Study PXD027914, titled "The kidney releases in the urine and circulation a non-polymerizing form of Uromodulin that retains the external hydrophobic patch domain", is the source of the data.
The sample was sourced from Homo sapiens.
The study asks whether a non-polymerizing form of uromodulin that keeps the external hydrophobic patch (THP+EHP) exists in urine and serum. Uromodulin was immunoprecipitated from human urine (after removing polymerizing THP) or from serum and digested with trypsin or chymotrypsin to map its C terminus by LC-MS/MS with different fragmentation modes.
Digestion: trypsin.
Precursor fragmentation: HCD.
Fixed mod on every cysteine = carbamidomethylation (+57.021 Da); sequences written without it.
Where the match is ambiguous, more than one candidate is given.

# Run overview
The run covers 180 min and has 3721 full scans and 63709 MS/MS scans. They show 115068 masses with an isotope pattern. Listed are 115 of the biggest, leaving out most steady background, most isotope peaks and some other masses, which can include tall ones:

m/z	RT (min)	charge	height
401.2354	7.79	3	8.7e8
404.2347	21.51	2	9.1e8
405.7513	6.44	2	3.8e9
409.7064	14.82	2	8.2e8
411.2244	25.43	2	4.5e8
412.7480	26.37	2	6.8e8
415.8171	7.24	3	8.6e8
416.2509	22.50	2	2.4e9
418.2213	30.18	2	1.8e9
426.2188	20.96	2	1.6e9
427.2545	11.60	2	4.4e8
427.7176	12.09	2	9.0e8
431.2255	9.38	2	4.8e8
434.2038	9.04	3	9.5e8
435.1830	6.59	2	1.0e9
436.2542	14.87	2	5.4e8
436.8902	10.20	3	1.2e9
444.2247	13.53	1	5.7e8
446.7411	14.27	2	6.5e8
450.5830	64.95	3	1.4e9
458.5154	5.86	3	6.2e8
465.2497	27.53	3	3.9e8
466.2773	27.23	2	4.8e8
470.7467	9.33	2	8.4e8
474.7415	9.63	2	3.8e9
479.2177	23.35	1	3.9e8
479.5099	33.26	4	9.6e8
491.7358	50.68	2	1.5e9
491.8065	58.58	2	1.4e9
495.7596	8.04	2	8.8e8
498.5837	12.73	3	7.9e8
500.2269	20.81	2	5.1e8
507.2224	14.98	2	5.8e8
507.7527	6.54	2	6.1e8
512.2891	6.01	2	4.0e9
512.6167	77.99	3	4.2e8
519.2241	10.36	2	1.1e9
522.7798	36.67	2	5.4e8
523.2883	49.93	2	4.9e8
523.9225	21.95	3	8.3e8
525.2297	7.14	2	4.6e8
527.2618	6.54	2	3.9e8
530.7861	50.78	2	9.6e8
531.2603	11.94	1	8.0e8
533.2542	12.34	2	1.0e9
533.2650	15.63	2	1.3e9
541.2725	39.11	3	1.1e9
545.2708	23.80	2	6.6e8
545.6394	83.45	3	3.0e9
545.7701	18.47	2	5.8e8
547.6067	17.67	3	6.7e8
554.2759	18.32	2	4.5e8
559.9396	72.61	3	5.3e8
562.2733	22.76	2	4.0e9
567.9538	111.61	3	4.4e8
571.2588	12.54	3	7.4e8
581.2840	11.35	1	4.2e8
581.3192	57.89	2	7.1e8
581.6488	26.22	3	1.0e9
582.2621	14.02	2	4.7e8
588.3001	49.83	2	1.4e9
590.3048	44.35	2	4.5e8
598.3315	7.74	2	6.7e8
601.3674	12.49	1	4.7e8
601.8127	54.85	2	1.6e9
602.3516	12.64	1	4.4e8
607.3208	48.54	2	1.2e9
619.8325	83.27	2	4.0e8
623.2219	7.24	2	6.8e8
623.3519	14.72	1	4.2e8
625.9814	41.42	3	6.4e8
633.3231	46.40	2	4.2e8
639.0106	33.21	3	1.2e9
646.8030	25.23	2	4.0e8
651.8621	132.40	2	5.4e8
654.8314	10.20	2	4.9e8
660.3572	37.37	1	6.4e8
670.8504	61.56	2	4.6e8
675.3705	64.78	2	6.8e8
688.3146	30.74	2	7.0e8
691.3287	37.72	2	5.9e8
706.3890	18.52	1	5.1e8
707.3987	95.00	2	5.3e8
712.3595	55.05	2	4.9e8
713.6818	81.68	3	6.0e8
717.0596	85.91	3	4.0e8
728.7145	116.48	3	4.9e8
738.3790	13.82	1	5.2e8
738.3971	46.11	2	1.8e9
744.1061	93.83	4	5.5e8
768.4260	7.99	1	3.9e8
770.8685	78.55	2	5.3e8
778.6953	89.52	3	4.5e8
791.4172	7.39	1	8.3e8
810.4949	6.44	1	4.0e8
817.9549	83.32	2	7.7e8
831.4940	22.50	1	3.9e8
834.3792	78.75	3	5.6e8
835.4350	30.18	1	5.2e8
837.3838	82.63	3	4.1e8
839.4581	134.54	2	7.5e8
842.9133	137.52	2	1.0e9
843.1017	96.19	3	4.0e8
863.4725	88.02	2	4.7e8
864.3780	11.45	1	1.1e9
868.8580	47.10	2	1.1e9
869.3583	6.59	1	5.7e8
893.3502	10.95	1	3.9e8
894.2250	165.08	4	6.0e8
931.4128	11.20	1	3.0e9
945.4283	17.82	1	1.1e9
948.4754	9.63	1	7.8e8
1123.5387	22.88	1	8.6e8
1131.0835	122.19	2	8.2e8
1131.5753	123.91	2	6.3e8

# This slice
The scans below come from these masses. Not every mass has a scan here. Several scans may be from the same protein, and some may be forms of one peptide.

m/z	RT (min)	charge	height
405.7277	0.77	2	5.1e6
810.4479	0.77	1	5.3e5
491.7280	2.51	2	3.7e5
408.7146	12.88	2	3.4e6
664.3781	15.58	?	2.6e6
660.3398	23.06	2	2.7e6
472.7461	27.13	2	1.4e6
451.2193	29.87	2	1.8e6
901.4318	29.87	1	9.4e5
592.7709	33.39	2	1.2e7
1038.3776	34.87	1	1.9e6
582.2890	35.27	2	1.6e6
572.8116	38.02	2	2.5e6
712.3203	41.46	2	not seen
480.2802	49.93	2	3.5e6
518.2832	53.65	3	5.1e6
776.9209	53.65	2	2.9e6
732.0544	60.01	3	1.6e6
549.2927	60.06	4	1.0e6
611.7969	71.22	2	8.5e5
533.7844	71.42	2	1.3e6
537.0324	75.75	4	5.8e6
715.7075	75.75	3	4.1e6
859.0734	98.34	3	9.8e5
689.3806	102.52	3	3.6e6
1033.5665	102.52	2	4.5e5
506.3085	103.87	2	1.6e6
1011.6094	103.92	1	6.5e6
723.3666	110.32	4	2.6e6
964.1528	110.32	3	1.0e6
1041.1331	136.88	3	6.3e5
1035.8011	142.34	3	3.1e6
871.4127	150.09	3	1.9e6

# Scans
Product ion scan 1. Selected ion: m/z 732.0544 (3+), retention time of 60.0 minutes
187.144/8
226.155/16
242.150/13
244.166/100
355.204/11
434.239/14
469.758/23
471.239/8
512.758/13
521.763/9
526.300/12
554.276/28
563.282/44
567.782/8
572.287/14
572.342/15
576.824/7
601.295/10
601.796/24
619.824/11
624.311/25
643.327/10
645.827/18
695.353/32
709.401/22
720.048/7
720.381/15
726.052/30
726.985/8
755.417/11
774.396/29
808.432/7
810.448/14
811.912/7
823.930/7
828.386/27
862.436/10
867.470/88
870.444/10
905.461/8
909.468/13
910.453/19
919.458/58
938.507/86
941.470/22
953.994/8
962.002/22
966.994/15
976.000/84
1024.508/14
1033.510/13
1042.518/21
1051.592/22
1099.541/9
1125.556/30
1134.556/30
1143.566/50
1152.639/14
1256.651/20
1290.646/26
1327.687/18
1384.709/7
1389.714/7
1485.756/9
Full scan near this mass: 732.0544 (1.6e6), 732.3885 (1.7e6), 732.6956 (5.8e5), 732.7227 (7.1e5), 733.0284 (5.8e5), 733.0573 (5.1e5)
Match: LQDERAN(+0.98)LTTLAGTHTNIPK
How sure: strong, 90%
Alternatives: none close
Protein: Dipeptidase 1 (DPEP1, P16444)
Ions assigned:
  244.17 y2
  572.34 y5
  709.40 y6
  355.20 y6++
  810.45 y7
  867.47 y8
  434.24 y8++
  938.51 y9
  469.76 y9++
  1051.59 y10
  526.30 y10++
  1152.64 y11
  576.82 y11++
  242.15 b2
  828.39 b7
  941.47 b8
  471.24 b8++
  1042.52 b9
  521.76 b9++
  1143.57 b10
  572.29 b10++
  1256.65 b11
  1327.69 b12
  1384.71 b13
  1485.76 b14
  811.91 b15++
  862.44 b16++
  919.46 b17++
  976.00 b18++
  226.16 y2-H2O
  624.31 b5-H2O
  695.35 b6-H2O
  512.76 b9-H2O++
  1125.56 b10-H2O
  563.28 b10-H2O++
  619.82 b11-H2O++
  910.45 b17-H2O++
  966.99 b18-H2O++
  726.05 precursor-H2O+++

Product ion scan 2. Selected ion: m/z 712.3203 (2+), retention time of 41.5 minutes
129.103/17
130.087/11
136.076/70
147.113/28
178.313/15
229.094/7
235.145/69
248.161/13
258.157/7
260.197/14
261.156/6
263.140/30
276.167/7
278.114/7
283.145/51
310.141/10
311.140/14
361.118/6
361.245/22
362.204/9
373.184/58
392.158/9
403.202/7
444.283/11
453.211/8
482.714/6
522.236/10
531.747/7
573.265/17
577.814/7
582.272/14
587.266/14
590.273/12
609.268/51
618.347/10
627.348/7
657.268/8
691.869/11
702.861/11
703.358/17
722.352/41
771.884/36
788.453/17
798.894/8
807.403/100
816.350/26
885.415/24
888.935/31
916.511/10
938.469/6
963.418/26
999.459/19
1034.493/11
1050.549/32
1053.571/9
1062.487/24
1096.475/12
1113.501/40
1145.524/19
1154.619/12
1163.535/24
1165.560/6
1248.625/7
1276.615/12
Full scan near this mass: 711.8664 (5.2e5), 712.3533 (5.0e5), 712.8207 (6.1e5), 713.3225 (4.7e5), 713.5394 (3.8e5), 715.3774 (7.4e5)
Match: FYNNYISCTNK
How sure: very strong, 99%
Alternatives: none close
Protein: Dipeptidase 1 (DPEP1, P16444)
Ions assigned:
  147.11 y1
  261.16 y2
  362.20 y3
  522.24 y4
  609.27 y5
  722.35 y6
  885.42 y7
  999.46 y8
  1113.50 y9
  311.14 b2
  129.10 y1-H2O
  130.09 y1-NH3
  1096.48 y9-NH3
  283.15 a2
  392.16 int. YNN
  136.08 immonium Y

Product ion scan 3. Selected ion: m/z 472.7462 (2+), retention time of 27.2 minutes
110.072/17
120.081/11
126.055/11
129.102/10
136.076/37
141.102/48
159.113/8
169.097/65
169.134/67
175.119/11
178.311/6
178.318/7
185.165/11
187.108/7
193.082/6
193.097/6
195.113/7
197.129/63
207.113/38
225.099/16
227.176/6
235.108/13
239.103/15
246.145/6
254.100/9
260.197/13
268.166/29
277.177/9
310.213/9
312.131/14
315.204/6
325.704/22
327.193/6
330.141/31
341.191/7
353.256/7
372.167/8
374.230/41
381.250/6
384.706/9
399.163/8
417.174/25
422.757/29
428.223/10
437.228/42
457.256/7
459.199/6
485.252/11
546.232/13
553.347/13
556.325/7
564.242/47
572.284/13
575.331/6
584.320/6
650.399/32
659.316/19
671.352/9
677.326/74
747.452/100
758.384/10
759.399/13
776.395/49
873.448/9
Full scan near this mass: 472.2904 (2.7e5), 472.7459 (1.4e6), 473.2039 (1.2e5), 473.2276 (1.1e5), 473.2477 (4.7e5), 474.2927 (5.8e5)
Match: APVIFSHSS
How sure: very strong, 99%
Alternatives: none close
Protein: Dipeptidase 1 (DPEP1, P16444)
Ions assigned:
  193.08 y2
  330.14 y3
  417.17 y4
  564.24 y5
  677.33 y6
  776.40 y7
  873.45 y8
  437.23 y8++
  169.10 b2
  268.17 b3
  381.25 b4
  312.13 y3-H2O
  399.16 y4-H2O
  546.23 y5-H2O
  659.32 y6-H2O
  758.38 y7-H2O
  428.22 y8-H2O++
  141.10 a2
  353.26 a4
  169.13 int. PV-CO
  197.13 int. PV
  207.11 int. FS-CO
  225.10 int. SH
  235.11 int. FS
  310.21 int. PVI
  372.17 int. FSH
  459.20 int. FSHS
  485.25 int. IFSH
  110.07 immonium H
  120.08 immonium F

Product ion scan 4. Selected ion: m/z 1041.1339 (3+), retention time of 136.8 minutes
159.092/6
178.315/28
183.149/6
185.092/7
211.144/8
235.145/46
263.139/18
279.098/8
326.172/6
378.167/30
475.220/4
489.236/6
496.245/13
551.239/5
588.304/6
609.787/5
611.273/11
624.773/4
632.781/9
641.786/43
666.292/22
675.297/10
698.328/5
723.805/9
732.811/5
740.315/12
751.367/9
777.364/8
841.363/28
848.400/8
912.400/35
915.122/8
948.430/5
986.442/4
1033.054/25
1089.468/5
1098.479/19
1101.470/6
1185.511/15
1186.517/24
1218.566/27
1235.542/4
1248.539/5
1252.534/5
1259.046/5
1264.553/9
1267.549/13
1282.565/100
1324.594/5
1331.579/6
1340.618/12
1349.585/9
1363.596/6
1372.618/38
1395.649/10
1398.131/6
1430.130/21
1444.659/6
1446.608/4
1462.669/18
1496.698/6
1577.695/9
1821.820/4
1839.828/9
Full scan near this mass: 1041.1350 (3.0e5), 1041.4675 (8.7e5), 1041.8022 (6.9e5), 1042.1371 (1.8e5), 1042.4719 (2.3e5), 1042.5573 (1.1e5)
Match: VYDPLYCESVHN(+0.98)FTLPSWATEDTM(+15.99)TK
How sure: strong, 95%
Alternatives: none close
Protein: Prostatic acid phosphatase (ACP3, P15309)
Ions assigned:
  496.25 y4
  611.27 y5
  740.32 y6
  841.36 y7
  912.40 y8
  1098.48 y9
  1185.51 y10
  1282.57 y11
  641.79 y11++
  1395.65 y12
  698.33 y12++
  1496.70 y13
  948.43 y16++
  1267.55 y21++
  1372.62 y23++
  1430.13 y24++
  263.14 b2
  378.17 b3
  475.22 b4
  588.30 b5
  751.37 b6
  1363.60 b11
  1839.83 b15
  777.36 y7-CH4SO
  848.40 y8-CH4SO
  1218.57 y11-CH4SO
  1264.55 y11-H2O
  609.79 y11-CH4SO++
  632.78 y11-H2O++
  1235.54 y21-CH4SO++
  1259.05 y21-NH3++
  1340.62 y23-CH4SO++
  1398.13 y24-CH4SO++
  1821.82 b15-H2O
  235.15 a2
  183.15 int. PL-CO
  185.09 int. PS
  211.14 int. PL
  279.10 int. YD
  326.17 int. DPL
  489.24 int. YDPL
  159.09 immonium W

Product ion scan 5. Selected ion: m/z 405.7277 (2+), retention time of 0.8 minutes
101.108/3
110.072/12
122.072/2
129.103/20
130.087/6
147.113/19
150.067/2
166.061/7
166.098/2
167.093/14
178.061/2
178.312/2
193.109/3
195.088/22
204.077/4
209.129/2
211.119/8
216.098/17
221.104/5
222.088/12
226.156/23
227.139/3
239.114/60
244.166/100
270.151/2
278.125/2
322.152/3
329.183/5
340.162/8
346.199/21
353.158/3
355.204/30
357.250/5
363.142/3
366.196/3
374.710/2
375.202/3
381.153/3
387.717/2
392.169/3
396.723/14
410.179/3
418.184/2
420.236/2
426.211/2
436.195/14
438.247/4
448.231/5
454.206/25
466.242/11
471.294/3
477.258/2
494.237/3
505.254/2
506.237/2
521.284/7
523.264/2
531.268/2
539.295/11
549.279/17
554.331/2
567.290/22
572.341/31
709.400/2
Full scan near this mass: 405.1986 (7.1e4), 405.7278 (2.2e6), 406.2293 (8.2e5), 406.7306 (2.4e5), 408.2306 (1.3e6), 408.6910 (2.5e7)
Compared with scan 1, this peptide measures about 1383.70 Da lighter. Shared peaks include scan 1's y2, y5, y6 and y6++.
Match: THTNIPK
How sure: very strong, 99%
Alternatives: none close
Protein: Dipeptidase 1 (DPEP1, P16444)
Ions assigned:
  147.11 y1
  244.17 y2
  357.25 y3
  471.29 y4
  572.34 y5
  709.40 y6
  355.20 y6++
  239.11 b2
  340.16 b3
  454.21 b4
  567.29 b5
  129.10 y1-H2O
  130.09 y1-NH3
  226.16 y2-H2O
  227.14 y2-NH3
  554.33 y5-H2O
  346.20 y6-H2O++
  221.10 b2-H2O
  322.15 b3-H2O
  436.20 b4-H2O
  549.28 b5-H2O
  211.12 a2
  426.21 a4
  539.30 a5
  396.72 precursor-H2O++
  216.10 int. TN
  329.18 int. TNI
  353.16 int. HTN
  466.24 int. HTNI
  101.11 immonium K
  110.07 immonium H

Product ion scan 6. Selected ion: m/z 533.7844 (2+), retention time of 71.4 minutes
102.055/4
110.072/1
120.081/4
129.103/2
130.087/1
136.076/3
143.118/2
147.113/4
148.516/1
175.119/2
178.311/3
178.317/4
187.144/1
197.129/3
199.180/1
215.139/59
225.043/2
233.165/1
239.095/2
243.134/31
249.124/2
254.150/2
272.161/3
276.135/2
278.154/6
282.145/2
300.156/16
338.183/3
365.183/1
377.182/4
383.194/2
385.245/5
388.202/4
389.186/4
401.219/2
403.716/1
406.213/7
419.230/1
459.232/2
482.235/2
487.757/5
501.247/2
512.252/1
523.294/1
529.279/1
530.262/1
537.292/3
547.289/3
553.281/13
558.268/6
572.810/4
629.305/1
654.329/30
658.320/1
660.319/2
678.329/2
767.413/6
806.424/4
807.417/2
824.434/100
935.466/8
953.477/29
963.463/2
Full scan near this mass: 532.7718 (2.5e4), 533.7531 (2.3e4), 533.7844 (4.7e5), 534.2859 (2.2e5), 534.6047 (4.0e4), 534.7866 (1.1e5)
Match: LEGLTFQMK
How sure: very strong, 99%
Alternatives: none close
Protein: Apolipoprotein A-IV (APOA4, P06727)
Ions assigned:
  147.11 y1
  278.15 y2
  406.21 y3
  553.28 y4
  654.33 y5
  767.41 y6
  824.43 y7
  953.48 y8
  243.13 b2
  300.16 b3
  129.10 y1-H2O
  130.09 y1-NH3
  388.20 y3-H2O
  389.19 y3-NH3
  806.42 y7-H2O
  403.72 y7-H2O++
  935.47 y8-H2O
  282.15 b3-H2O
  215.14 a2
  272.16 a3
  249.12 int. TF
  276.14 int. FQ
  377.18 int. TFQ
  419.23 int. GLTF
  102.06 immonium E
  120.08 immonium F

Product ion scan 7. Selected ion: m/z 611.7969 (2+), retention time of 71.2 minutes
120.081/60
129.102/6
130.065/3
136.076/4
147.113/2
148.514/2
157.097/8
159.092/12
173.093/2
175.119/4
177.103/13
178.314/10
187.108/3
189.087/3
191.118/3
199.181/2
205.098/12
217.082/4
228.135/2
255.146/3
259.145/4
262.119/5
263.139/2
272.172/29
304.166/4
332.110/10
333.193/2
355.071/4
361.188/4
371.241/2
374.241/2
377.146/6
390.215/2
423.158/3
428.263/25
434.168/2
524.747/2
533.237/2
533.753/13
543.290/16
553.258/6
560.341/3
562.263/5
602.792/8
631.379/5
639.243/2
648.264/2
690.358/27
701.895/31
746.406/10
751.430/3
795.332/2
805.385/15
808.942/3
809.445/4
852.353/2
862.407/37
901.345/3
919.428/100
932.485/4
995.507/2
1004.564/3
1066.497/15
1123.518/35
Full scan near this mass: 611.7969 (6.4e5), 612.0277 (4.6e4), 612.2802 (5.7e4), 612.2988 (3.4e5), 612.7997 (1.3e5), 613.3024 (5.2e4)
Match: VGFGGDFDGVPR
How sure: very strong, 99%
Alternatives: none close
Protein: Dipeptidase 1 (DPEP1, P16444)
Ions assigned:
  175.12 y1
  272.17 y2
  371.24 y3
  428.26 y4
  543.29 y5
  690.36 y6
  805.39 y7
  862.41 y8
  919.43 y9
  1066.50 y10
  533.75 y10++
  1123.52 y11
  562.26 y11++
  157.10 b2
  304.17 b3
  361.19 b4
  533.24 b6
  795.33 b8
  852.35 b9
  255.15 y2-NH3
  524.75 y10-H2O++
  553.26 y11-H2O++
  129.10 a2
  333.19 a4
  602.79 precursor-H2O++
  177.10 int. GF-CO
  205.10 int. GF
  262.12 int. GFG
  377.15 int. FGGD
  120.08 immonium F

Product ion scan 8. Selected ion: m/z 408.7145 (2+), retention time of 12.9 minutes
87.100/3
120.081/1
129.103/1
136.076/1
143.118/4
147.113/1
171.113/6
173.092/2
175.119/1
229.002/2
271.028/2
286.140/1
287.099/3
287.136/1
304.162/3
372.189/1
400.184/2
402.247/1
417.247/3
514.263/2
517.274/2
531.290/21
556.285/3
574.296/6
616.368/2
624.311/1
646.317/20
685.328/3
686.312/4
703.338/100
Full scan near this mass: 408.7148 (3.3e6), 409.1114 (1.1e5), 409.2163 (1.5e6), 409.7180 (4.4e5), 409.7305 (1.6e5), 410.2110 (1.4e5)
Match: IGDNLRE
How sure: very strong, 99%
Alternatives: none close
Protein: Apolipoprotein A-IV (APOA4, P06727)
Ions assigned:
  304.16 y2
  417.25 y3
  531.29 y4
  646.32 y5
  703.34 y6
  171.11 b2
  286.14 b3
  400.18 b4
  287.14 y2-NH3
  514.26 y4-NH3
  685.33 y6-H2O
  686.31 y6-NH3
  143.12 a2
  372.19 a4
  287.10 int. GDN

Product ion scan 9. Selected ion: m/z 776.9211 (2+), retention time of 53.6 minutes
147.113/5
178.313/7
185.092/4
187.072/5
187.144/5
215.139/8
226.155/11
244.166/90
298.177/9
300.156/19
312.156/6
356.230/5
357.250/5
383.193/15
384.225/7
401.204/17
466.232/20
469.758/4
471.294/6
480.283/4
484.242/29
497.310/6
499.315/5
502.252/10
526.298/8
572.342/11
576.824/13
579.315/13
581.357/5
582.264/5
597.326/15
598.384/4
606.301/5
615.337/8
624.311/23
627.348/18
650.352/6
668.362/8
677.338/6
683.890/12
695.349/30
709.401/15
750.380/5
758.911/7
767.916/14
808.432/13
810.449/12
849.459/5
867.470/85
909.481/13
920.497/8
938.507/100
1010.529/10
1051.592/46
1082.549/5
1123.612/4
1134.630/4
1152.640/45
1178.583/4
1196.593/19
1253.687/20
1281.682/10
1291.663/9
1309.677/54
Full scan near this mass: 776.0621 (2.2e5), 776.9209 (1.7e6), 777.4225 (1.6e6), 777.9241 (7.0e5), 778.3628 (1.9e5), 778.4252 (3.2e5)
Compared with scan 1, this peptide measures about 641.31 Da lighter. Shared peaks include scan 1's y7, y8, y9, y9++, y10, y10++, y11 and y11++. Shifted by that mass: that scan's b7 to 187.07 (b2 here), b8 to 300.16 (b3 here), b9 to 401.20 (b4 here), b10 to 502.25 (b5 here), b11 to 615.34 (b6 here).
Match: AN(+0.98)LTTLAGTHTNIPK
How sure: very strong, 98%
Alternatives: none close
Protein: Dipeptidase 1 (DPEP1, P16444)
Ions assigned:
  147.11 y1
  244.17 y2
  357.25 y3
  471.29 y4
  572.34 y5
  709.40 y6
  810.45 y7
  867.47 y8
  938.51 y9
  469.76 y9++
  1051.59 y10
  526.30 y10++
  1152.64 y11
  576.82 y11++
  1253.69 y12
  627.35 y12++
  683.89 y13++
  187.07 b2
  300.16 b3
  401.20 b4
  502.25 b5
  615.34 b6
  1082.55 b11
  1196.59 b12
  1309.68 b13
  226.16 y2-H2O
  849.46 y8-H2O
  920.50 y9-H2O
  1134.63 y11-H2O
  383.19 b4-H2O
  484.24 b5-H2O
  597.33 b6-H2O
  668.36 b7-H2O
  1178.58 b12-H2O
  1291.66 b13-H2O
  695.35 b14-NH3++
  1281.68 a13
  767.92 precursor-H2O++
  187.14 int. LT-CO
  215.14 int. LT

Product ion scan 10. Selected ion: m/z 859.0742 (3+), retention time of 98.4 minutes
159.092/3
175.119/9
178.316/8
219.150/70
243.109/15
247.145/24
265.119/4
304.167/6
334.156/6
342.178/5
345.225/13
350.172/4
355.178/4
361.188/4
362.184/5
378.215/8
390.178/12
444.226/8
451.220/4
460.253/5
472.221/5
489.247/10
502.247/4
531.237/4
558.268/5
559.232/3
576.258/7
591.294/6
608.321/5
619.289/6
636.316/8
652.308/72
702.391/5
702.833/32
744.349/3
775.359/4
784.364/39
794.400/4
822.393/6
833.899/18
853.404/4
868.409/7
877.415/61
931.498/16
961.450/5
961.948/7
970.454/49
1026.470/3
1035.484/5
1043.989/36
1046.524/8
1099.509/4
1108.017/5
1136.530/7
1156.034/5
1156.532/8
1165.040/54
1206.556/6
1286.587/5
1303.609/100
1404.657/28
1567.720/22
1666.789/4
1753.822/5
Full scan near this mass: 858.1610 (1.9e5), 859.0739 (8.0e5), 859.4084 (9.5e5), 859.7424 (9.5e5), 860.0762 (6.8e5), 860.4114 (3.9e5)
Match: FVGGQFWSVYTPCDTQNKDAVR
How sure: very strong, 99%
Alternatives: none close
Protein: Dipeptidase 1 (DPEP1, P16444)
Ions assigned:
  175.12 y1
  345.23 y3
  460.25 y4
  702.39 y6
  931.50 y8
  1046.52 y9
  1206.56 y10
  1303.61 y11
  652.31 y11++
  1404.66 y12
  702.83 y12++
  1567.72 y13
  784.36 y13++
  1666.79 y14
  833.90 y14++
  1753.82 y15
  877.42 y15++
  970.45 y16++
  1043.99 y17++
  1108.02 y18++
  1136.53 y19++
  1165.04 y20++
  247.15 b2
  304.17 b3
  361.19 b4
  489.25 b5
  636.32 b6
  822.39 b7
  1286.59 y11-NH3
  775.36 y13-H2O++
  868.41 y15-H2O++
  961.45 y16-H2O++
  961.95 y16-NH3++
  1035.48 y17-NH3++
  1099.51 y18-NH3++
  1156.03 y20-H2O++
  1156.53 y20-NH3++
  472.22 b5-NH3
  619.29 b6-NH3
  219.15 a2
  608.32 a6
  794.40 a7
  853.40 precursor-NH3+++
  243.11 int. QN
  265.12 int. YT
  334.16 int. FW
  342.18 int. VGGQ
  350.17 int. SVY
  390.18 int. GGQF
  451.22 int. SVYT
  159.09 immonium W

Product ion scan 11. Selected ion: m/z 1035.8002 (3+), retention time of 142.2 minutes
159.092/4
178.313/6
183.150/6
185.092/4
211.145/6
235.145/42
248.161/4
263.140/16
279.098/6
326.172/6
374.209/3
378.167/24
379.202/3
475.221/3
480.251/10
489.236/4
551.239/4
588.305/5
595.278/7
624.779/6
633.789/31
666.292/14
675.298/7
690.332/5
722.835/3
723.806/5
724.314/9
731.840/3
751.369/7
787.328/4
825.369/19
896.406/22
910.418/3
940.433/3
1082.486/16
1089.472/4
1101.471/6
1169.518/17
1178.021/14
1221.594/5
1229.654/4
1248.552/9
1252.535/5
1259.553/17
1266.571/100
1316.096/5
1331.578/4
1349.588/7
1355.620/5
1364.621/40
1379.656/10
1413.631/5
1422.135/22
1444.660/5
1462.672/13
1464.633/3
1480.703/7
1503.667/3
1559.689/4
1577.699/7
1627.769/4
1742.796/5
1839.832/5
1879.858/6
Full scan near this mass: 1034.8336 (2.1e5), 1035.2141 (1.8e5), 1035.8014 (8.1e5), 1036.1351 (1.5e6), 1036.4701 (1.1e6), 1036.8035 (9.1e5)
Against scan 4, the neutral mass is about 16.00 Da lighter. Shared peaks include scan 4's b2, b3, b4, b5, b6 and b15. Moved by the same mass: that scan's y4 to 480.25, y5 to 595.28, y6 to 724.31, y7 to 825.37, y8 to 896.41.
Match: VYDPLYCESVHN(+0.98)FTLPSWATEDTMTK
How sure: very strong, 99%
Alternatives: none close
Protein: Prostatic acid phosphatase (ACP3, P15309)
Ions assigned:
  248.16 y2
  379.20 y3
  480.25 y4
  595.28 y5
  724.31 y6
  825.37 y7
  896.41 y8
  1082.49 y9
  1169.52 y10
  1266.57 y11
  633.79 y11++
  1379.66 y12
  690.33 y12++
  1480.70 y13
  1627.77 y14
  1742.80 y15
  1879.86 y16
  940.43 y16++
  1178.02 y20++
  1259.55 y21++
  1316.10 y22++
  1364.62 y23++
  1422.14 y24++
  1503.67 y25++
  263.14 b2
  378.17 b3
  475.22 b4
  588.31 b5
  751.37 b6
  1839.83 b15
  1248.55 y11-H2O
  624.78 y11-H2O++
  1355.62 y23-H2O++
  1413.63 y24-NH3++
  235.15 a2
  183.15 int. PL-CO
  185.09 int. PS
  211.15 int. PL
  279.10 int. YD
  326.17 int. DPL
  374.21 int. PLY
  489.24 int. YDPL
  159.09 immonium W

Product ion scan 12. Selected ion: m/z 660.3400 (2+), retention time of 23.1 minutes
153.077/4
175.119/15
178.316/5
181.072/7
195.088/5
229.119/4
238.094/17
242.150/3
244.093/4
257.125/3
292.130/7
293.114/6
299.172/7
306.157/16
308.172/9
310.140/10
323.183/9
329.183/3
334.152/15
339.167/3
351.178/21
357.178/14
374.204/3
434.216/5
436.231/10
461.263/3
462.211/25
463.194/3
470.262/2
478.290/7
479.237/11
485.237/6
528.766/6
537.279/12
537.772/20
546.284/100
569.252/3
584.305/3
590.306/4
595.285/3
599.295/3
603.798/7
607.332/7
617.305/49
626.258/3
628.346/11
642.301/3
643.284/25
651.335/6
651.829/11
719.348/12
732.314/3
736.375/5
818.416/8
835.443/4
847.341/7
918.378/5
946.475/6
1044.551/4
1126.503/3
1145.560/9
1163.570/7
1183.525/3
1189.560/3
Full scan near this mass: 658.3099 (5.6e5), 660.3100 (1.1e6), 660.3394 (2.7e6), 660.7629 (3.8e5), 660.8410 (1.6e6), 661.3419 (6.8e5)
Match: LDQQVEEFRR
How sure: very strong, 99%
Alternatives: none close
Protein: Apolipoprotein A-IV (APOA4, P06727)
Ions assigned:
  175.12 y1
  478.29 y3
  607.33 y4
  736.38 y5
  835.44 y6
  546.28 y8++
  603.80 y9++
  229.12 b2
  357.18 b3
  485.24 b4
  584.31 b5
  1145.56 b9
  461.26 y3-NH3
  590.31 y4-NH3
  719.35 y5-NH3
  818.42 y6-NH3
  946.48 y7-NH3
  537.28 y8-H2O++
  537.77 y8-NH3++
  1189.56 y9-NH3
  595.29 y9-NH3++
  339.17 b3-H2O
  329.18 a3
  651.34 precursor-H2O++
  651.83 precursor-NH3++
  244.09 int. DQ
  257.13 int. QQ

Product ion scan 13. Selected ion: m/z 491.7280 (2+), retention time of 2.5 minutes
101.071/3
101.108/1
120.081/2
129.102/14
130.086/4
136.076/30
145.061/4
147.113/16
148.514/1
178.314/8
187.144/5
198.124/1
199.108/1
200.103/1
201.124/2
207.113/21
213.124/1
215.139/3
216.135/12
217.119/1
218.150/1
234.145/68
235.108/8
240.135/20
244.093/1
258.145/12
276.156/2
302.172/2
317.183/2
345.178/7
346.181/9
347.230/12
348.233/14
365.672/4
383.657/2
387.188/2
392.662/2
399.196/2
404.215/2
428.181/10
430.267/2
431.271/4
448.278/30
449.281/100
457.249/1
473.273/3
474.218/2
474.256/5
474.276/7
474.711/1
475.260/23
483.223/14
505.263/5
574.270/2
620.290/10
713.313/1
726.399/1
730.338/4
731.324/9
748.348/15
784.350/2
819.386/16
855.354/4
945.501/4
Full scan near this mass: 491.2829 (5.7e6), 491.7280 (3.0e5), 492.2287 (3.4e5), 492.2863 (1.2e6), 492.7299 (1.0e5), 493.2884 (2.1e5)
Match: YAQDTQEK
How sure: very strong, 99%
Alternatives: none close
Protein: Apolipoprotein A-IV (APOA4, P06727)
Ions assigned:
  147.11 y1
  276.16 y2
  404.22 y3
  505.26 y4
  620.29 y5
  748.35 y6
  819.39 y7
  235.11 b2
  129.10 y1-H2O
  130.09 y1-NH3
  258.15 y2-H2O
  387.19 y3-NH3
  730.34 y6-H2O
  731.32 y6-NH3
  365.67 y6-H2O++
  207.11 a2
  101.07 immonium Q
  101.11 immonium K
  136.08 immonium Y

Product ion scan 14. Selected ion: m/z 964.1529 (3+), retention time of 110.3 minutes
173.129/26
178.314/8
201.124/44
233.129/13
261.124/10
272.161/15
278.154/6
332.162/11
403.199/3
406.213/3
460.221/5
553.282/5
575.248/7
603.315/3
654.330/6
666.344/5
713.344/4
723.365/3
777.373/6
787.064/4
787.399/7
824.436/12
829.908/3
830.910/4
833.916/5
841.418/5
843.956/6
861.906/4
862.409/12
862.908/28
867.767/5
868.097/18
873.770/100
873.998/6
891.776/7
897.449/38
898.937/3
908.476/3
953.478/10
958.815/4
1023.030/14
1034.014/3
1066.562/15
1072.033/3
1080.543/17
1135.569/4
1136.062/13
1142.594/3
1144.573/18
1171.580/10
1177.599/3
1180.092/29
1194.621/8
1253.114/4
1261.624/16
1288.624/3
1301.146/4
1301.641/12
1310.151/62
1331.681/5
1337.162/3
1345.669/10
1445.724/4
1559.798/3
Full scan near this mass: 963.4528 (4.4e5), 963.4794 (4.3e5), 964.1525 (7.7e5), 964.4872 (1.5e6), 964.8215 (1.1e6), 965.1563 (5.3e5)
Relative to scan 6, this peptide measures about 1823.88 Da heavier. Shared peaks include scan 6's y2, y3, y4, y5, y7 and y8.
Match: SLAPYAQDTQEKLNHQLEGLTFQMK
How sure: very strong, 99%
Alternatives: none close
Protein: Apolipoprotein A-IV (APOA4, P06727)
Ions assigned:
  278.15 y2
  406.21 y3
  553.28 y4
  654.33 y5
  824.44 y7
  953.48 y8
  1066.56 y9
  1194.62 y10
  1331.68 y11
  666.34 y11++
  843.96 y14++
  908.48 y15++
  1023.03 y17++
  1080.54 y18++
  1144.57 y19++
  1180.09 y20++
  1261.62 y21++
  1310.15 y22++
  873.77 y22+++
  1345.67 y23++
  897.45 y23+++
  201.12 b2
  272.16 b3
  603.32 b6
  1445.72 b13
  723.37 b13++
  1034.01 b18++
  261.12 y2-NH3
  1177.60 y10-NH3
  1072.03 y18-NH3++
  1135.57 y19-H2O++
  1136.06 y19-NH3++
  1171.58 y20-NH3++
  1253.11 y21-NH3++
  1301.15 y22-H2O++
  1301.64 y22-NH3++
  1337.16 y23-NH3++
  173.13 a2
  332.16 int. APY
  403.20 int. APYA
  460.22 int. PYAQ
  575.25 int. PYAQD

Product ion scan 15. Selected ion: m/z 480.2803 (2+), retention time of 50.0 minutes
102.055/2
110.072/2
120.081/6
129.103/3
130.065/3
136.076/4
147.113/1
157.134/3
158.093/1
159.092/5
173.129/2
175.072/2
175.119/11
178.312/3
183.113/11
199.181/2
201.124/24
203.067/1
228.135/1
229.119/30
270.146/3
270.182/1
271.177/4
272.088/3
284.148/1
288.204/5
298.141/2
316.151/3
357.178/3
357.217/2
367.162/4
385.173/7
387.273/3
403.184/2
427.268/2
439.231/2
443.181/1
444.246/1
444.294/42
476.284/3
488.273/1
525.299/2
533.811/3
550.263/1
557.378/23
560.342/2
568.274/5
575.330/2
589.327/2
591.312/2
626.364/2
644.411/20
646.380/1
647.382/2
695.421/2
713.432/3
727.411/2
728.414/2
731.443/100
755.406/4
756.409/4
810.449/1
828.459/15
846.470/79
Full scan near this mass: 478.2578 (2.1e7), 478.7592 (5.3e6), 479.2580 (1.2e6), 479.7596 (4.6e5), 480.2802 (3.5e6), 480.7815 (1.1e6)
Match: IDSSLGVLR
How sure: very strong, 99%
Alternatives: none close
Protein: Dipeptidase 1 (DPEP1, P16444)
Ions assigned:
  175.12 y1
  288.20 y2
  387.27 y3
  444.29 y4
  557.38 y5
  644.41 y6
  731.44 y7
  846.47 y8
  229.12 b2
  316.15 b3
  403.18 b4
  158.09 y1-NH3
  271.18 y2-NH3
  427.27 y4-NH3
  713.43 y7-H2O
  357.22 y7-H2O++
  828.46 y8-H2O
  298.14 b3-H2O
  385.17 b4-H2O
  201.12 a2
  175.07 int. SS
  203.07 int. DS
  270.18 int. LGV

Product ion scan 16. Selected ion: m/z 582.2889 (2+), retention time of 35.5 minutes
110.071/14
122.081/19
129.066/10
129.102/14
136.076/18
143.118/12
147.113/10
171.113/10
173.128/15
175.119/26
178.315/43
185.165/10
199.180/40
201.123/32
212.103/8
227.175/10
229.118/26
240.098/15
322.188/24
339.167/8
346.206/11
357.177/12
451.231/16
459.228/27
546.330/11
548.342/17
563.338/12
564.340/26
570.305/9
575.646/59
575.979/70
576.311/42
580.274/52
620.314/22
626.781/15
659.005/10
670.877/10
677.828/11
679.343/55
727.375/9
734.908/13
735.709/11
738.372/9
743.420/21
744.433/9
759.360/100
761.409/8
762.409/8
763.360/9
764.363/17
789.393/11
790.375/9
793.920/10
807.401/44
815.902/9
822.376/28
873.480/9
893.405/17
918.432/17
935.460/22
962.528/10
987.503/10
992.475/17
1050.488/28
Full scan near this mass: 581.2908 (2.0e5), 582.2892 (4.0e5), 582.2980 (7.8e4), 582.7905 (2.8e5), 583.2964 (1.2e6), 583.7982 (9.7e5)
Relative to scan 12, this peptide measures about 156.10 Da lighter. Recurring here: that scan's b2, b3 and y1. Moved by the same mass: scan 12's y3 to 322.19 (y2 here), y4 to 451.23 (y3 here), y5 to 580.27 (y4 here), y6 to 679.34 (y5 here).
Match: LDQQVEEFR
How sure: very strong, 99%
Alternatives: none close
Protein: Apolipoprotein A-IV (APOA4, P06727)
Ions assigned:
  175.12 y1
  322.19 y2
  451.23 y3
  580.27 y4
  679.34 y5
  807.40 y6
  935.46 y7
  1050.49 y8
  229.12 b2
  357.18 b3
  789.39 y6-H2O
  790.38 y6-NH3
  918.43 y7-NH3
  459.23 y7-H2O++
  339.17 b3-H2O
  201.12 a2

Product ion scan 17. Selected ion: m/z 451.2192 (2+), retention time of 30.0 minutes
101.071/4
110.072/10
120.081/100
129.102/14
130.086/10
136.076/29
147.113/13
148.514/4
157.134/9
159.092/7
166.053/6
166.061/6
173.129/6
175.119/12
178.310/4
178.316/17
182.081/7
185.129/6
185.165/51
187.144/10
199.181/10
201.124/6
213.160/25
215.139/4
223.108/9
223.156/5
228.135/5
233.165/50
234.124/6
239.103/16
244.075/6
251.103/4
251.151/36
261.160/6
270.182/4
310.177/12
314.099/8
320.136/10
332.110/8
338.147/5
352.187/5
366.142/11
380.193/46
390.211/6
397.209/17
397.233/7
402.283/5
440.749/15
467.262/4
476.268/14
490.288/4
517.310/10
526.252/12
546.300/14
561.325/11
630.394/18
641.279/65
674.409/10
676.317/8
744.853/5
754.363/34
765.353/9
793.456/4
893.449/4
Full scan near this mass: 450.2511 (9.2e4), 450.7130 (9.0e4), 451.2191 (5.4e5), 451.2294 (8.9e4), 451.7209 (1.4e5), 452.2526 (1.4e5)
Match: FLN(+0.98)ESYK
How sure: very strong, 99%
Alternatives: none close
Protein: Prostatic acid phosphatase (ACP3, P15309)
Ions assigned:
  147.11 y1
  310.18 y2
  397.21 y3
  526.25 y4
  641.28 y5
  754.36 y6
  261.16 b2
  129.10 y1-H2O
  130.09 y1-NH3
  233.17 a2
  314.10 int. N(+0.98)ES-H2O
  332.11 int. N(+0.98)ES
  120.08 immonium F
  136.08 immonium Y

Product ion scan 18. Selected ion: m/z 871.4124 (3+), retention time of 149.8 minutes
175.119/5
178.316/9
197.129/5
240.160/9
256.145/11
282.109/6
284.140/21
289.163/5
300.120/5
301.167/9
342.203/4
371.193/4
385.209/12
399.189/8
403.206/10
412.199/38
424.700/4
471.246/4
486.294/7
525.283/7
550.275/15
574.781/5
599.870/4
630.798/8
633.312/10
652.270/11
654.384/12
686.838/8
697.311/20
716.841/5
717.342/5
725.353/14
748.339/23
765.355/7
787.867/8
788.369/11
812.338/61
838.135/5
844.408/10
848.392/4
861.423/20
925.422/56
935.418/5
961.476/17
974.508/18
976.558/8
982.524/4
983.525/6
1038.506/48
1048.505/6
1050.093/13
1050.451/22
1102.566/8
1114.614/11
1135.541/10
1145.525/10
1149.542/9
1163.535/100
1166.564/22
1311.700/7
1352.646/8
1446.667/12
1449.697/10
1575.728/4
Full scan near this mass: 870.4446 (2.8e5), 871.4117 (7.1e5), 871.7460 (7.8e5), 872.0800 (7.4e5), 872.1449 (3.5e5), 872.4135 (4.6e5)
Match: DSPVIDGHNDLPWQLLDM(+15.99)FNNR
How sure: very strong, 99%
Alternatives: none close
Protein: Dipeptidase 1 (DPEP1, P16444)
Ions assigned:
  175.12 y1
  289.16 y2
  403.21 y3
  550.28 y4
  697.31 y5
  812.34 y6
  925.42 y7
  1038.51 y8
  1166.56 y9
  1352.65 y10
  1449.70 y11
  725.35 y11++
  300.12 b3
  399.19 b4
  935.42 b9
  1050.45 b10
  1163.54 b11
  630.80 b12++
  1446.67 b13
  787.87 b14++
  844.41 b15++
  633.31 y5-CH4SO
  748.34 y6-CH4SO
  861.42 y7-CH4SO
  974.51 y8-CH4SO
  1102.57 y9-CH4SO
  1149.54 y9-NH3
  574.78 y9-H2O++
  716.84 y11-NH3++
  282.11 b3-H2O
  1145.53 b11-H2O
  371.19 a4
  1135.54 a11
  197.13 int. PV
  256.15 int. PW-CO
  284.14 int. PW
  342.20 int. LLD
  385.21 int. VIDG
  412.20 int. PWQ
  525.28 int. LPWQ
  717.34 y11-NH3++ 13C
  788.37 b14++ 13C

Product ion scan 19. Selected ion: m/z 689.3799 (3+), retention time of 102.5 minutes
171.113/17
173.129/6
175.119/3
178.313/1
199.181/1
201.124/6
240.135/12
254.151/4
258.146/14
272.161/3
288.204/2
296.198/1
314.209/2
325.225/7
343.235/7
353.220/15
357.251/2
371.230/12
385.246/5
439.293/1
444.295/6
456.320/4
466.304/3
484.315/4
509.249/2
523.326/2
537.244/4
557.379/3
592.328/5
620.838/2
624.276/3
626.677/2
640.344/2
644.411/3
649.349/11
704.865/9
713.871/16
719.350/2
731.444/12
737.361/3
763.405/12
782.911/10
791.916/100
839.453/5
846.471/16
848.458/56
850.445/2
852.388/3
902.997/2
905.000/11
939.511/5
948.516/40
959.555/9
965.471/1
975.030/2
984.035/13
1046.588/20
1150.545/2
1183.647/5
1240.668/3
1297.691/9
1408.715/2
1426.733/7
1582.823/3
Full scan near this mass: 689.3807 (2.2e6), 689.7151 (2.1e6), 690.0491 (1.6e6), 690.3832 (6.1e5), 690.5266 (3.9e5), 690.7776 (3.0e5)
Compared with scan 15, the neutral mass is about 1106.57 Da heavier. Shared peaks include scan 15's y1, y2, y4, y5, y6, y7 and y8.
Match: VASLIGVEGGHSIDSSLGVLR
How sure: very strong, 99%
Alternatives: none close
Protein: Dipeptidase 1 (DPEP1, P16444)
Ions assigned:
  175.12 y1
  288.20 y2
  444.30 y4
  557.38 y5
  644.41 y6
  731.44 y7
  846.47 y8
  959.56 y9
  1046.59 y10
  1183.65 y11
  592.33 y11++
  1240.67 y12
  620.84 y12++
  1297.69 y13
  649.35 y13++
  1426.73 y14
  713.87 y14++
  763.41 y15++
  1582.82 y16
  791.92 y16++
  848.46 y17++
  905.00 y18++
  948.52 y19++
  984.04 y20++
  171.11 b2
  258.15 b3
  371.23 b4
  484.32 b5
  640.34 y13-H2O++
  1408.72 y14-H2O
  704.87 y14-H2O++
  782.91 y16-H2O++
  839.45 y17-H2O++
  939.51 y19-H2O++
  975.03 y20-H2O++
  240.14 b3-H2O
  353.22 b4-H2O
  466.30 b5-H2O
  523.33 b6-H2O
  343.24 a4
  456.32 a5
  173.13 int. SL-CO
  201.12 int. SL
  254.15 int. ASL-H2O
  272.16 int. ASL
  296.20 int. SLI-H2O
  314.21 int. SLI
  385.25 int. ASLI

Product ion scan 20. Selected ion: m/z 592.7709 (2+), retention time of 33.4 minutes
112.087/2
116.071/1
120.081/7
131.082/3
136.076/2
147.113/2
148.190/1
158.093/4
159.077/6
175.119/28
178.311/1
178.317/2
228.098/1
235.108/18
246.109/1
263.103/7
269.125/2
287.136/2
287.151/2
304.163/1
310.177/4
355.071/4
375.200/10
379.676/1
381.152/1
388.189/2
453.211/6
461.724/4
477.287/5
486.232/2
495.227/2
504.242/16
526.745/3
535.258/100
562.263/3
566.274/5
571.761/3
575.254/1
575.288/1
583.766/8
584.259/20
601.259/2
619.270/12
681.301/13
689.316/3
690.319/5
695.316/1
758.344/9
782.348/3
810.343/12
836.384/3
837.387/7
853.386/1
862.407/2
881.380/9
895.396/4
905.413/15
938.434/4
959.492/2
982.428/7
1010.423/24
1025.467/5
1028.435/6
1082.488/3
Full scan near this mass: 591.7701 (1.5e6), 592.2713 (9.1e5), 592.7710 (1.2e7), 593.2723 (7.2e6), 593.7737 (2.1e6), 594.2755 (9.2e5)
Match: DFFRDEAER
How sure: very strong, 99%
Alternatives: none close
Protein: Dipeptidase 1 (DPEP1, P16444)
Ions assigned:
  175.12 y1
  304.16 y2
  375.20 y3
  504.24 y4
  619.27 y5
  388.19 y6++
  461.72 y7++
  535.26 y8++
  263.10 b2
  566.27 b4
  681.30 b5
  810.34 b6
  881.38 b7
  1010.42 b8
  158.09 y1-NH3
  287.14 y2-NH3
  486.23 y4-H2O
  601.26 y5-H2O
  758.34 y6-NH3
  379.68 y6-NH3++
  905.41 y7-NH3
  453.21 y7-NH3++
  526.75 y8-NH3++
  235.11 a2
  782.35 a6
  853.39 a7
  982.43 a8
  583.77 precursor-H2O++
  584.26 precursor-NH3++
  112.09 immonium R-NH3
  120.08 immonium F

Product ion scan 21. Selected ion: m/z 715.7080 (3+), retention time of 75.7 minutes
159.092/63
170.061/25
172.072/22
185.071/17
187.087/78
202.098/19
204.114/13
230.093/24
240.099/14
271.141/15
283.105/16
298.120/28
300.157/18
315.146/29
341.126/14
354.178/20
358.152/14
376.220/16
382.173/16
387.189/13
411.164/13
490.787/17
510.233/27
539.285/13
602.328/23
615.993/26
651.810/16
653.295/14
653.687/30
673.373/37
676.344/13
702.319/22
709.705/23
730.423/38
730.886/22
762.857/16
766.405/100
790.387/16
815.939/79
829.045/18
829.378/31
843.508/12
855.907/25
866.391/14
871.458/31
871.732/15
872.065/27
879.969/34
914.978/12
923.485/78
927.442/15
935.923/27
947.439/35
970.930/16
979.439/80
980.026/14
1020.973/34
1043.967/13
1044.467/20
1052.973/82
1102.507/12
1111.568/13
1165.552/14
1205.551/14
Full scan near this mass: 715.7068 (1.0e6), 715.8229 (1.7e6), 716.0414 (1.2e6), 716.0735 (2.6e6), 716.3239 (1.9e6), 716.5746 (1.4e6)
Match: AN(+0.98)LSQVADHLDHIKEVAGAR
How sure: very strong, 98%
Alternatives: none close
Protein: Dipeptidase 1 (DPEP1, P16444)
Ions assigned:
  602.33 y6
  730.42 y7
  843.51 y8
  490.79 y9++
  673.37 y12++
  730.89 y13++
  766.41 y14++
  815.94 y15++
  879.97 y16++
  923.49 y17++
  615.99 y17+++
  980.03 y18++
  653.69 y18+++
  300.16 b3
  387.19 b4
  1165.55 b11
  651.81 b12++
  871.46 y16-NH3++
  914.98 y17-NH3++
  709.71 precursor-H2O+++

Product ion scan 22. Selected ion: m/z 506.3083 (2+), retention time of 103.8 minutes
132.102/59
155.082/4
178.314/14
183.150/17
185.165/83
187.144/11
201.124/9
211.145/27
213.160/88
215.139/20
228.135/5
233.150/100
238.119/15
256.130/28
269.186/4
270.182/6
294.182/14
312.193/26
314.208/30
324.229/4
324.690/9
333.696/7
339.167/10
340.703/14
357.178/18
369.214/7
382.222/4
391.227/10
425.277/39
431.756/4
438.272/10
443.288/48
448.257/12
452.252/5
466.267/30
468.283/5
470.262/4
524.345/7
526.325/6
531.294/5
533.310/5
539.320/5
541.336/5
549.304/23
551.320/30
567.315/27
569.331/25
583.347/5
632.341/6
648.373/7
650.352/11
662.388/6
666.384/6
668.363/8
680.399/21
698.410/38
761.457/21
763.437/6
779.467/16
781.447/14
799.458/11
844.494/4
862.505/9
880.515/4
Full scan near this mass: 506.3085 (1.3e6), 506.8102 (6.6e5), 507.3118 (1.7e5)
Match: LVTPTPGLTL
How sure: strong, 95%
Alternatives: none close
Ions assigned:
  132.10 y1
  233.15 y2
  698.41 y7
  799.46 y8
  213.16 b2
  314.21 b3
  666.38 b7
  779.47 b8
  880.52 b9
  215.14 y2-H2O
  583.35 y6-H2O
  680.40 y7-H2O
  781.45 y8-H2O
  648.37 b7-H2O
  761.46 b8-H2O
  862.51 b9-H2O
  185.17 a2
  155.08 int. PG
  201.12 int. VT
  238.12 int. TPG-H2O
  256.13 int. TPG
  369.21 int. TPGL
  466.27 int. PTPGL
  567.32 int. PTPGLT

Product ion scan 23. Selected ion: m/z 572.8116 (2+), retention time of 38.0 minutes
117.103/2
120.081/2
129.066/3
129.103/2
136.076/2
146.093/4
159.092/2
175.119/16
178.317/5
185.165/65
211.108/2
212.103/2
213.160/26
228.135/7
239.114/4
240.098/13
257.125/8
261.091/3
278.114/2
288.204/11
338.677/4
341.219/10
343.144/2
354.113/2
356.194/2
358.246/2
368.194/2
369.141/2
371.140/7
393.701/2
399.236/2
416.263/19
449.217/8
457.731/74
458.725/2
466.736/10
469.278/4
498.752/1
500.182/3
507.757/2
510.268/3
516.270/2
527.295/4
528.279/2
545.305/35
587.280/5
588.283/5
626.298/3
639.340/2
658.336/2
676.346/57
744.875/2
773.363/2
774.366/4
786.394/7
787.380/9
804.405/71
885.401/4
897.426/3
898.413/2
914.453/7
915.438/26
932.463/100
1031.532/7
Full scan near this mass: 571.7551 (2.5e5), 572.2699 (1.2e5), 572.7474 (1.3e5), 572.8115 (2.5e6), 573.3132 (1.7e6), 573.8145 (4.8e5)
Match: LVQQMEQLR
How sure: very strong, 99%
Alternatives: none close
Protein: Apolipoprotein A-IV (APOA4, P06727)
Ions assigned:
  175.12 y1
  288.20 y2
  416.26 y3
  545.31 y4
  676.35 y5
  338.68 y5++
  804.41 y6
  932.46 y7
  466.74 y7++
  1031.53 y8
  516.27 y8++
  213.16 b2
  341.22 b3
  469.28 b4
  399.24 y3-NH3
  527.30 y4-H2O
  528.28 y4-NH3
  658.34 y5-H2O
  786.39 y6-H2O
  787.38 y6-NH3
  393.70 y6-H2O++
  914.45 y7-H2O
  915.44 y7-NH3
  457.73 y7-H2O++
  507.76 y8-NH3++
  185.17 a2
  228.14 int. VQ
  257.13 int. QQ
  261.09 int. ME
  356.19 int. VQQ

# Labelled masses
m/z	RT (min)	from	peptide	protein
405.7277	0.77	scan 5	THTNIPK	DPEP1
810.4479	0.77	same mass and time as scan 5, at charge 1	THTNIPK	DPEP1
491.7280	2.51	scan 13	YAQDTQEK	APOA4
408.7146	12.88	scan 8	IGDNLRE	APOA4
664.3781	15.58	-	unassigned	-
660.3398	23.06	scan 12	LDQQVEEFRR	APOA4
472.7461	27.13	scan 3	APVIFSHSS	DPEP1
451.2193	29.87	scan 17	FLN(+0.98)ESYK	ACP3
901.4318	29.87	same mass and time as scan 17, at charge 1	FLN(+0.98)ESYK	ACP3
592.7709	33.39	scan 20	DFFRDEAER	DPEP1
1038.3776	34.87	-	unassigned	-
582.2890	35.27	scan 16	LDQQVEEFR	APOA4
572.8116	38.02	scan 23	LVQQMEQLR	APOA4
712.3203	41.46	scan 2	FYNNYISCTNK	DPEP1
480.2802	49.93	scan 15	IDSSLGVLR	DPEP1
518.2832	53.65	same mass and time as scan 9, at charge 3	AN(+0.98)LTTLAGTHTNIPK	DPEP1
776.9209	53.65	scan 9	AN(+0.98)LTTLAGTHTNIPK	DPEP1
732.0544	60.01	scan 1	LQDERAN(+0.98)LTTLAGTHTNIPK	DPEP1
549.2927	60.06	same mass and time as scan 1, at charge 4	LQDERAN(+0.98)LTTLAGTHTNIPK	DPEP1
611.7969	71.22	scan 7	VGFGGDFDGVPR	DPEP1
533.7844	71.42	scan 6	LEGLTFQMK	APOA4
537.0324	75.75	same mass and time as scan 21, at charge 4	AN(+0.98)LSQVADHLDHIKEVAGAR	DPEP1
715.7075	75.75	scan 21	AN(+0.98)LSQVADHLDHIKEVAGAR	DPEP1
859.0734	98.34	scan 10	FVGGQFWSVYTPCDTQNKDAVR	DPEP1
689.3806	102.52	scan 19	VASLIGVEGGHSIDSSLGVLR	DPEP1
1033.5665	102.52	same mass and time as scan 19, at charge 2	VASLIGVEGGHSIDSSLGVLR	DPEP1
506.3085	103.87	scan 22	LVTPTPGLTL	-
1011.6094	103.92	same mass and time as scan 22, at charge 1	LVTPTPGLTL	-
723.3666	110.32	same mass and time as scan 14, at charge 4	SLAPYAQDTQEKLNHQLEGLTFQMK	APOA4
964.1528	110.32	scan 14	SLAPYAQDTQEKLNHQLEGLTFQMK	APOA4
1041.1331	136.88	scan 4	VYDPLYCESVHN(+0.98)FTLPSWATEDTM(+15.99)TK	ACP3
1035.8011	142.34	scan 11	VYDPLYCESVHN(+0.98)FTLPSWATEDTMTK	ACP3
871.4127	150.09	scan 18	DSPVIDGHNDLPWQLLDM(+15.99)FNNR	DPEP1

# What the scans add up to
- Scans 1, 2, 3, 5, 7, 9, 10, 15, 18, 19, 20 and 21: 12 peptides of Dipeptidase 1 (DPEP1, P16444). These scans cover residues 17-25, 29-70, 75-96, 134-154, 229-237, 267-297 and 299-310 of its 411 residues.
- Scans 4, 11 and 17: 2 peptides of Prostatic acid phosphatase (ACP3, P15309). These scans cover residues 92-98 and 209-234 of its 386 residues.
- Scans 6, 8, 12, 13, 14, 16 and 23: 7 peptides of Apolipoprotein A-IV (APOA4, P06727). These scans cover residues 124-130, 222-246, 296-305 and 318-326 of its 396 residues.